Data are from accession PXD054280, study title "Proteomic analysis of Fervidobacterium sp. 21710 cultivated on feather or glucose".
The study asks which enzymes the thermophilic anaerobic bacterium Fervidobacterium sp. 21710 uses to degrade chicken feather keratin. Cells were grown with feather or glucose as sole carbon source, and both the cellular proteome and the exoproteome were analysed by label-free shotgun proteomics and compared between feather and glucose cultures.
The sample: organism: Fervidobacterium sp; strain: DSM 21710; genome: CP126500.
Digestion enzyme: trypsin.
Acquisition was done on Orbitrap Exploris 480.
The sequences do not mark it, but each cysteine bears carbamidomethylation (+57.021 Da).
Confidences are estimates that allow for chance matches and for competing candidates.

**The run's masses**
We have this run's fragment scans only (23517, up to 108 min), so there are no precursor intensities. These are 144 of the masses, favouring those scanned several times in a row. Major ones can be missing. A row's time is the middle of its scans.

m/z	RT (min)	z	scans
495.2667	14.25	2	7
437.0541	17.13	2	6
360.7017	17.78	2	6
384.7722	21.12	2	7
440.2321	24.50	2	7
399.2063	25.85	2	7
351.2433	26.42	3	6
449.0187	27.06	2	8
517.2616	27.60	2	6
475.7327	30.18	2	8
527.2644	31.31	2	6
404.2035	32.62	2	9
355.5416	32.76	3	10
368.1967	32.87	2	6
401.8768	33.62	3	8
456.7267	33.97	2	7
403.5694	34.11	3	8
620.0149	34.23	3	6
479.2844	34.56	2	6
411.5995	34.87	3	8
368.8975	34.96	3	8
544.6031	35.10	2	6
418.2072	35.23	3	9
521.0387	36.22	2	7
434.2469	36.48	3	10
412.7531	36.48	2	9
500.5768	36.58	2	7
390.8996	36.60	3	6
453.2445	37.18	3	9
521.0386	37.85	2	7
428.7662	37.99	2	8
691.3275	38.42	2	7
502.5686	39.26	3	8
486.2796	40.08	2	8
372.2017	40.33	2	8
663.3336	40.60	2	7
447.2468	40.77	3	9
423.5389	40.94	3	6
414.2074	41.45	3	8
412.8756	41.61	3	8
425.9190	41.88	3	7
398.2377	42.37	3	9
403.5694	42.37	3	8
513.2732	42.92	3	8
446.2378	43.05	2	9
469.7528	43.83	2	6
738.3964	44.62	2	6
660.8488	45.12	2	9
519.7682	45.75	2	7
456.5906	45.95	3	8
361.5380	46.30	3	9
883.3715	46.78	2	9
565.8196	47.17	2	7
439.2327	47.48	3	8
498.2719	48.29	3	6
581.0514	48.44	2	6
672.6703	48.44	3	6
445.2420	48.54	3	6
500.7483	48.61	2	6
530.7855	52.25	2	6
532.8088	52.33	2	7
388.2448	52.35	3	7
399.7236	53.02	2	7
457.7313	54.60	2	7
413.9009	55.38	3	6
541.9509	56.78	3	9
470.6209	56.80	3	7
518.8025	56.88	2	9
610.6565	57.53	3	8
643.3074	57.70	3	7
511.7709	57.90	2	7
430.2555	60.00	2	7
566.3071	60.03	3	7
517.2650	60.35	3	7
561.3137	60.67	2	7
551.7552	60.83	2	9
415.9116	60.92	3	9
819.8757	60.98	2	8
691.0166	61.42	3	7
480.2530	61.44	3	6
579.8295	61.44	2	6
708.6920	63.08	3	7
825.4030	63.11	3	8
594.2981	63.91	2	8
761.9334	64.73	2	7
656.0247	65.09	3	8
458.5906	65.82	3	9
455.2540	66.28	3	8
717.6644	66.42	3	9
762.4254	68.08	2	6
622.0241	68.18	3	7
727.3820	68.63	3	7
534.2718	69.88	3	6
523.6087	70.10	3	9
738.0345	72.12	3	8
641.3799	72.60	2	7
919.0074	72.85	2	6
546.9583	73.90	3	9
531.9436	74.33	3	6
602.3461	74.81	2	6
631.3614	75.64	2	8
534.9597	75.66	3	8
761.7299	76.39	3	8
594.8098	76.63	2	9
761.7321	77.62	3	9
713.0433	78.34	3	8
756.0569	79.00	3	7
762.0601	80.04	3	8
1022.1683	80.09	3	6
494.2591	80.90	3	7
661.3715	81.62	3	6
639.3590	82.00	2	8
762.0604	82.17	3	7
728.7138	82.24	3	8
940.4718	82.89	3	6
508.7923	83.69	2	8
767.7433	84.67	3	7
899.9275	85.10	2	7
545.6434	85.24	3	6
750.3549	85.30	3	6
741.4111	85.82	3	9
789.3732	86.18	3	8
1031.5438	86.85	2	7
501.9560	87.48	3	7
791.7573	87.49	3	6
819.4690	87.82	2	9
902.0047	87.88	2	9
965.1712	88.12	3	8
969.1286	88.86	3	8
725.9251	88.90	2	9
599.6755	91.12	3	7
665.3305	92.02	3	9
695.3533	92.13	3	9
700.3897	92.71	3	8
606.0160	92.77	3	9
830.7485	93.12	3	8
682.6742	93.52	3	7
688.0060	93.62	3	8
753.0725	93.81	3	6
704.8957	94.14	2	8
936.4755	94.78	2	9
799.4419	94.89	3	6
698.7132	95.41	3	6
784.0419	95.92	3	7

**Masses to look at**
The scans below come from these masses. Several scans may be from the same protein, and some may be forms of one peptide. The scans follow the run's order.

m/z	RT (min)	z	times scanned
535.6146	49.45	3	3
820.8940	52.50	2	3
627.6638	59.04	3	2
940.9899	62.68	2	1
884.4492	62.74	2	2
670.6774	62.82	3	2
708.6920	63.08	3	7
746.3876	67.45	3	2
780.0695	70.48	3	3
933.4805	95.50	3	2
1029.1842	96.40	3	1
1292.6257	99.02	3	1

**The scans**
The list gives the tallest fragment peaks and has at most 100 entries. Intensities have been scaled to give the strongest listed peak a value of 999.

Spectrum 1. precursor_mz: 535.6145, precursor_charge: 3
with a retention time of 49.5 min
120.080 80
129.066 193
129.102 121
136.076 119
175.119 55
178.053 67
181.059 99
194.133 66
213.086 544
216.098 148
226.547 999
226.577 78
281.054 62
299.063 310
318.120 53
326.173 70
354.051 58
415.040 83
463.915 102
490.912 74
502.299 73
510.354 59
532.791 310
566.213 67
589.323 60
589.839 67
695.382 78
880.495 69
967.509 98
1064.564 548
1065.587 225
Peaks accounted for: 175.119: y1 +R; 502.299: y4 +DVI; 880.495: y7 +SYK; 967.509: y8 +S; 1064.564: y9 +P; 532.791: y9 2+; 589.323: y10 2+ +I; 695.382: y12 2+ +PD; 463.915: y12 3+; 216.098: b2 +TN; 326.173: internal-PDI; 136.076: imm Y
Best hit: TNPDIPSSYKDVIR
Chance of being right: 99%

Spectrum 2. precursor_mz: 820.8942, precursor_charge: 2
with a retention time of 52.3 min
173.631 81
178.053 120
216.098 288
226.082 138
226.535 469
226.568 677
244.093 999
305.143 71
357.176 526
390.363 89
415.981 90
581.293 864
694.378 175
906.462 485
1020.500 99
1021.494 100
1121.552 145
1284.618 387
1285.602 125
Peaks accounted for: 581.293: y5; 694.378: y6 +I; 906.462: y8 +PD; 1020.500: y9 +N; 1121.552: y10 +T; 1284.618: y11 +Y; 244.093: b2 +NE; 357.176: b3 +I; 226.082: b2-H2O; 216.098: a2; 1021.494: y9 M+1
Best hit: NEIYTNPDIPSSYK
Chance of being right: 99%

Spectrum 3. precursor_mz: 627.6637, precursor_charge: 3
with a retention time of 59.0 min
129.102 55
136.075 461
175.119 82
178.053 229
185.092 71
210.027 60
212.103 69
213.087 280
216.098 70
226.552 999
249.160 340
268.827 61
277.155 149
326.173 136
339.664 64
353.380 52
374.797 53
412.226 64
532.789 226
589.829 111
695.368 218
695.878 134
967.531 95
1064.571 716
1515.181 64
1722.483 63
Against scan 1, this peptide measures about 276.15 Da heavier. The peaks in common include that scan's y1, y8, y9, y9 2+ and y12 2+.
Peaks accounted for: 175.119: y1 +R; 967.531: y8; 1064.571: y9 +P; 532.789: y9 2+; 695.368: y12 2+ +PDI; 277.155: b2 +IY; 249.160: a2; 185.092: internal-PS; 212.103: internal-NP; 213.087: internal-PD; 216.098: internal-TN; 326.173: internal-PDI; 136.075: imm Y
Best hit: IYTNPDIPSSYKDVIR
Chance of being right: 90%

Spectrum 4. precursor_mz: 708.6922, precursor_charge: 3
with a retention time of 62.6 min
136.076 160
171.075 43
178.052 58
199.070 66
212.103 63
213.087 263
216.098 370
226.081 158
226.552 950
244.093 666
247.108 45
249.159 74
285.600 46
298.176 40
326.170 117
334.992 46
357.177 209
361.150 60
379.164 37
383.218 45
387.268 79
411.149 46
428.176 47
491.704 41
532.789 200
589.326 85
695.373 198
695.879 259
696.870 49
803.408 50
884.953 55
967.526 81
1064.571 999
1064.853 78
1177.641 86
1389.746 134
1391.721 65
Relative to scan 3, this peptide measures about 243.09 Da heavier. Shared peaks include scan 3's y8, y9, y9 2+ and y12 2+.
Peaks accounted for: 387.268: y3 +VIR; 967.526: y8; 1064.571: y9 +P; 532.789: y9 2+; 1177.641: y10 +I; 589.326: y10 2+; 1389.746: y12 +PD; 695.373: y12 2+; 244.093: b2 +NE; 357.177: b3 +I; 226.081: b2-H2O; 216.098: a2; 212.103: internal-NP; 213.087: internal-PD; 298.176: internal-IPS; 326.170: internal-PDI; 361.150: internal-YTN-H2O; 379.164: internal-YTN; 428.176: internal-TNPD; 136.076: imm Y; 695.879: y12 2+ M+1
Best hit: NEIYTNPDIPSSYKDVIR
Chance of being right: 90%

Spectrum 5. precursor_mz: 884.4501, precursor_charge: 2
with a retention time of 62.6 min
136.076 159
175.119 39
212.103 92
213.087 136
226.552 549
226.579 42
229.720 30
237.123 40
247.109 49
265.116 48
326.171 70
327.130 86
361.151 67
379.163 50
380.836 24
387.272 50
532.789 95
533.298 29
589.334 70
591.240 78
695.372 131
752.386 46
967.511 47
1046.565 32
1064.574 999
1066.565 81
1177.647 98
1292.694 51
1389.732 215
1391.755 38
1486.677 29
Against scan 3, the neutral mass is about 113.08 Da lighter. Shared peaks include scan 3's y1, y8, y9, y9 2+ and y12 2+.
Peaks accounted for: 175.119: y1 +R; 387.272: y3 +VI; 967.511: y8; 1064.574: y9 +P; 532.789: y9 2+; 1177.647: y10 +I; 589.334: y10 2+; 1292.694: y11 +D; 1389.732: y12 +P; 695.372: y12 2+; 752.386: y13 2+ +N; 265.116: b2 +YT; 379.163: b3 +N; 591.240: b5 +PD; 1046.565: y9-H2O; 247.109: b2-H2O; 361.151: b3-H2O; 237.123: a2; 212.103: internal-NP; 213.087: internal-PD; 326.171: internal-PDI; 327.130: internal-NPD; 136.076: imm Y
Best hit: YTNPDIPSSYKDVIR
Chance of being right: 99%

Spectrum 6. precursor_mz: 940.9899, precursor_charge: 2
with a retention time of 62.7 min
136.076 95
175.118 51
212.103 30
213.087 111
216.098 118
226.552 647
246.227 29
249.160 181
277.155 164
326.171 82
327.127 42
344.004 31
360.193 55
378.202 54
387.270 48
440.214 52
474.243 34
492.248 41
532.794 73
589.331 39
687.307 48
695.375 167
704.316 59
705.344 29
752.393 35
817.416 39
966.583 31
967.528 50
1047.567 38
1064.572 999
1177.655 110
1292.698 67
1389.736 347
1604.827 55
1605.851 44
Same neutral mass as scan 3, at another charge, but 4 min later. Recurring here: that scan's b2, y1, y8, y9, y9 2+ and y12 2+.
Peaks accounted for: 175.118: y1 +R; 387.270: y3 +VI; 967.528: y8; 1064.572: y9 +P; 532.794: y9 2+; 1177.655: y10 +I; 589.331: y10 2+; 1292.698: y11 +D; 1389.736: y12 +P; 695.375: y12 2+; 752.393: y13 2+ +N; 1604.827: y14 +T; 277.155: b2 +IY; 378.202: b3 +T; 492.248: b4 +N; 704.316: b6 +PD; 817.416: b7 +I; 360.193: b3-H2O; 474.243: b4-H2O; 687.307: b6-NH3; 249.160: a2; 212.103: internal-NP; 213.087: internal-PD; 216.098: internal-TN; 326.171: internal-PDI; 327.127: internal-NPD; 440.214: internal-NPDI; 136.076: imm Y
Best hit: IYTNPDIPSSYKDVIR
Chance of being right: 99%

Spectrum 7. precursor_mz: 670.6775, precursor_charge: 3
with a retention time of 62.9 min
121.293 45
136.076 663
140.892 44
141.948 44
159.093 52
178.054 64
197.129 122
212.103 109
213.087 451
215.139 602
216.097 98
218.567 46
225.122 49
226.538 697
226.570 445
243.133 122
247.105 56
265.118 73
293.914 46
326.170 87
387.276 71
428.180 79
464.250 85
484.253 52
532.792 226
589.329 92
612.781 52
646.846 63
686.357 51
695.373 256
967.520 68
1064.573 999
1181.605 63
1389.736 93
Compared with scan 4, this peptide measures about 114.04 Da lighter. Recurring here: that scan's y3, y8, y9, y9 2+, y10 2+, y12 and y12 2+. Moved by the same mass: scan 4's b3 to 243.133 (b2 here).
Peaks accounted for: 387.276: y3 +VIR; 967.520: y8; 1064.573: y9 +P; 532.792: y9 2+; 589.329: y10 2+ +I; 646.846: y11 2+ +D; 1389.736: y12 +P; 695.373: y12 2+; 243.133: b2 +EI; 225.122: b2-H2O; 215.139: a2; 212.103: internal-NP; 213.087: internal-PD; 216.097: internal-TN; 265.118: internal-YT; 326.170: internal-PDI; 428.180: internal-TNPD; 136.076: imm Y
Best hit: EIYTNPDIPSSYKDVIR
Chance of being right: 90%

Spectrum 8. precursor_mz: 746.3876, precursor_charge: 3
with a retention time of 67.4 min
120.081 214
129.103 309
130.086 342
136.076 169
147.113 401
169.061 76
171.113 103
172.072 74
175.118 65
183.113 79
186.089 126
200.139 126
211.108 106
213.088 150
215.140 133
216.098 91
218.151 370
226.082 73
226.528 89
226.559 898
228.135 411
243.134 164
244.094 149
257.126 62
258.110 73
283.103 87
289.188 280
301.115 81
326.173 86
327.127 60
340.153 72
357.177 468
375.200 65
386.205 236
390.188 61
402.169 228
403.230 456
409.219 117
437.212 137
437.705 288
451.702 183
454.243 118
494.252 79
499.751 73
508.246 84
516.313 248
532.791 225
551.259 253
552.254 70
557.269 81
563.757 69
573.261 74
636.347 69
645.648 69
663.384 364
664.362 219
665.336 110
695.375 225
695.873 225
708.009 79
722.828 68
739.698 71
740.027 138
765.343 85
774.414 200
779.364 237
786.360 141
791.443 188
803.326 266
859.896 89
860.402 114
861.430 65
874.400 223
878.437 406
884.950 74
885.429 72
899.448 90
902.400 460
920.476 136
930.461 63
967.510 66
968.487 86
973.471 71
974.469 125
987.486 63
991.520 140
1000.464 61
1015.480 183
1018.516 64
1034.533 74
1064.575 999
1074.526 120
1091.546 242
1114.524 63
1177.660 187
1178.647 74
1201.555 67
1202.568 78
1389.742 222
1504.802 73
Compared with scan 4, the neutral mass is about 113.09 Da heavier. The peaks in common include that scan's y9, y9 2+, y10, y12 and y12 2+. Shifted by that mass: that scan's b2 to 357.177 (b3 here).
Peaks accounted for: 175.118: y1 +R; 1064.575: y9; 532.791: y9 2+; 1177.660: y10 +I; 1389.742: y12 +PD; 695.375: y12 2+; 228.135: b2 +LN; 357.177: b3 +E; 211.108: b2-NH3; 340.153: b3-NH3; 200.139: a2; 136.076: imm Y; 695.873: y12 2+ M+1
Best hit: LNEIYTNPDIPSSYKDVIR
Chance of being right: 90%

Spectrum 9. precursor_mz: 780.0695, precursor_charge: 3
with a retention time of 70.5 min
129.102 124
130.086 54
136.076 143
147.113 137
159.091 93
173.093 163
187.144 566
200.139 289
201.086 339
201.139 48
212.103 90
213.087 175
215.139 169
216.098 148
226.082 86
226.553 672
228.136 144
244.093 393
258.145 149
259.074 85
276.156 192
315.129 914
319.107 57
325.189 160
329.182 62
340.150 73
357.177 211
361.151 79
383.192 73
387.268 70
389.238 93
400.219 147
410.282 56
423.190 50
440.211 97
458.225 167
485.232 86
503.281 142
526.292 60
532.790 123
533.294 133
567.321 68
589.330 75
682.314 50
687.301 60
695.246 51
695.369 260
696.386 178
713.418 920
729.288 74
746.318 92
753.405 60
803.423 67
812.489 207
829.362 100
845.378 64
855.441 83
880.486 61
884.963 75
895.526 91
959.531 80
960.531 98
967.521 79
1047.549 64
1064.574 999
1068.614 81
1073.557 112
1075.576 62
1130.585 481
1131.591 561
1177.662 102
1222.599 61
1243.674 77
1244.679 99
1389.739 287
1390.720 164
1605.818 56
Relative to scan 8, this peptide measures about 101.05 Da heavier. Recurring here: scan 8's y9, y9 2+, y10, y12 and y12 2+. Shifted by that mass: that scan's b2 to 329.182 (b3 here), b3 to 458.225 (b4 here).
Peaks accounted for: 387.268: y3 +VIR; 880.486: y7; 967.521: y8 +S; 1064.574: y9 +P; 532.790: y9 2+; 1177.662: y10 +I; 589.330: y10 2+; 1389.739: y12 +PD; 695.369: y12 2+; 215.139: b2 +TL; 329.182: b3 +N; 458.225: b4 +E; 1047.549: y9-NH3; 440.211: b4-H2O; 187.144: a2; 357.177: internal-LNE; 136.076: imm Y; 533.294: y9 2+ M+1
Best hit: TLNEIYTNPDIPSSYKDVIR
Chance of being right: 90%

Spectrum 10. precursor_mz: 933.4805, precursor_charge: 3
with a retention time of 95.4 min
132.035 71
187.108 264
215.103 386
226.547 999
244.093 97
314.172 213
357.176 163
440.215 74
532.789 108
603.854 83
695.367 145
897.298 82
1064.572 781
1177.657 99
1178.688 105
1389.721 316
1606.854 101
Compared with scan 9, this peptide measures about 460.23 Da heavier. The peaks in common include that scan's y9, y9 2+, y10, y12 and y12 2+.
Peaks accounted for: 1064.572: y9; 532.789: y9 2+; 1177.657: y10 +I; 1389.721: y12 +PD; 695.367: y12 2+; 215.103: b2 +DV; 314.172: b3 +V; 187.108: a2; 244.093: internal-NE; 357.176: internal-LNE; 440.215: internal-NPDI
Best hit: DVVFTLNEIYTNPDIPSSYKDVIR
Chance of being right: 60%

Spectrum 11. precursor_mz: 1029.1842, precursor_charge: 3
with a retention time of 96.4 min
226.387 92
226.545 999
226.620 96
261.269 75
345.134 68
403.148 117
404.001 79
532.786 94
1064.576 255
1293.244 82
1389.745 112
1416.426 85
Compared with scan 9, this peptide measures about 747.34 Da heavier. The peaks in common include scan 9's y9, y9 2+ and y12.
Peaks accounted for: 1064.576: y9; 532.786: y9 2+; 1389.745: y12 +PDI; 403.148: b4
Best hit: TADDVVFTLNEIYTNPDIPSSYKDVIR
Chance of being right: 60%

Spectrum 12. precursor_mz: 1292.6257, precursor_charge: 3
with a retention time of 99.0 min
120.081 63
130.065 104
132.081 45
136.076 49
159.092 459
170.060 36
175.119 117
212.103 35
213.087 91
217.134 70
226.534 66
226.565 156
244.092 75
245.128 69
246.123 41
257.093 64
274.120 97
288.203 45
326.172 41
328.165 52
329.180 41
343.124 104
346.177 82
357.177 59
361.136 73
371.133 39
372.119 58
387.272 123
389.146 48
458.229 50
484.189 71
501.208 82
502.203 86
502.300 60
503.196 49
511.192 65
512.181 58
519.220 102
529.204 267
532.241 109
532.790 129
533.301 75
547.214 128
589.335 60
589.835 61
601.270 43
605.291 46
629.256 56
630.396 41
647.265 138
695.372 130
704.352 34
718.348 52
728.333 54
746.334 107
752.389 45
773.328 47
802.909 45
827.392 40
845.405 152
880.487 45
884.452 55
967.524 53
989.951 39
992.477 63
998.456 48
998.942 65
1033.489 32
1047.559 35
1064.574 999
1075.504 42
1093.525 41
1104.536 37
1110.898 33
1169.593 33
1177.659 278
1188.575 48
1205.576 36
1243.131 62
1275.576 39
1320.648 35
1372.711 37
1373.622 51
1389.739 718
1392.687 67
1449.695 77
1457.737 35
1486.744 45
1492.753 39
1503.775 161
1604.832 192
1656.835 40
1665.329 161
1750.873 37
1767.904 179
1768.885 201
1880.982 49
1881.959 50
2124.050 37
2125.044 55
Compared with scan 9, the neutral mass is about 1537.67 Da heavier. The peaks in common include scan 9's y7, y8, y9, y9 2+, y10, y10 2+, y12 and y12 2+.
Peaks accounted for: 175.119: y1 +R; 288.203: y2 +I; 387.272: y3 +V; 502.300: y4 +D; 630.396: y5 +K; 880.487: y7 +SY; 967.524: y8 +S; 1064.574: y9 +P; 532.790: y9 2+; 1177.659: y10 +I; 589.335: y10 2+; 1389.739: y12 +PD; 695.372: y12 2+; 1503.775: y13 +N; 752.389: y13 2+; 1604.832: y14 +T; 802.909: y14 2+; 1767.904: y15 +Y; 884.452: y15 2+; 1880.982: y16 +I; 2124.050: y18 +NE; 1169.593: y20 2+ +TL; 1243.131: y21 2+ +F; 1492.753: y26 2+; 1665.329: y29 2+ +PFT; 274.120: b2 +WS; 389.146: b3 +D; 547.214: b5 +GT; 1047.559: y9-NH3; 1372.711: y12-NH3; 1486.744: y13-NH3; 1750.873: y15-NH3; 1656.835: y29-NH3 2+; 371.133: b3-H2O; 529.204: b5-H2O; 773.328: b7-H2O; 246.123: a2; 519.220: a5; 212.103: internal-NP; 213.087: internal-PD; 217.134: internal-PF-CO; 244.092: internal-NE; 245.128: internal-PF; 326.172: internal-PDI; 328.165: internal-TPF-H2O; 329.180: internal-TLN; 346.177: internal-TPF; 357.177: internal-LNE; 361.136: internal-SDGT; 532.241: internal-PFTAD; 647.265: internal-PFTADD; 120.081: imm F; 136.076: imm Y; 159.092: imm W; 589.835: y10 2+ M+1; 2125.044: y18 M+1
Best hit: WSDGTPFTADDVVFTLNEIYTNPDIPSSYKDVIR
Chance of being right: 99%

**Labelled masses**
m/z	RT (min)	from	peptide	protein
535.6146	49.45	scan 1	TNPDIPSSYKDVIR	ABC transporter substrate-binding protein (A0A7V4KD55)
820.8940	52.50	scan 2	NEIYTNPDIPSSYK	ABC transporter substrate-binding protein (A0A7V4KD55)
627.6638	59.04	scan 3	IYTNPDIPSSYKDVIR	ABC transporter substrate-binding protein (A0A7V4KD55)
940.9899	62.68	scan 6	IYTNPDIPSSYKDVIR	ABC transporter substrate-binding protein (A0A7V4KD55)
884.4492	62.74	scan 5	YTNPDIPSSYKDVIR	ABC transporter substrate-binding protein (A0A7V4KD55)
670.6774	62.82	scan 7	EIYTNPDIPSSYKDVIR	ABC transporter substrate-binding protein (A0A7V4KD55)
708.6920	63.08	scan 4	NEIYTNPDIPSSYKDVIR	ABC transporter substrate-binding protein (A0A7V4KD55)
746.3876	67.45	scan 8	LNEIYTNPDIPSSYKDVIR	ABC transporter substrate-binding protein (A0A7V4KD55)
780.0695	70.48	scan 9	TLNEIYTNPDIPSSYKDVIR	ABC transporter substrate-binding protein (A0A7V4KD55)
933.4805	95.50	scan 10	DVVFTLNEIYTNPDIPSSYKDVIR (uncertain)	ABC transporter substrate-binding protein (A0A7V4KD55), if the peptide is right
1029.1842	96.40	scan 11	TADDVVFTLNEIYTNPDIPSSYKDVIR (uncertain)	ABC transporter substrate-binding protein (A0A7V4KD55), if the peptide is right
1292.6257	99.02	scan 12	WSDGTPFTADDVVFTLNEIYTNPDIPSSYKDVIR	ABC transporter substrate-binding protein (A0A7V4KD55)

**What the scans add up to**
- Scans 1, 2, 3, 4, 5, 6, 7, 8, 9 and 12: 9 peptides of ABC transporter substrate-binding protein (ENL60_01750, A0A7V4KD55, Fervidobacterium pennivorans). These scans cover residues 110-143 of its 577 residues. Scans 10 and 11 may belong here too.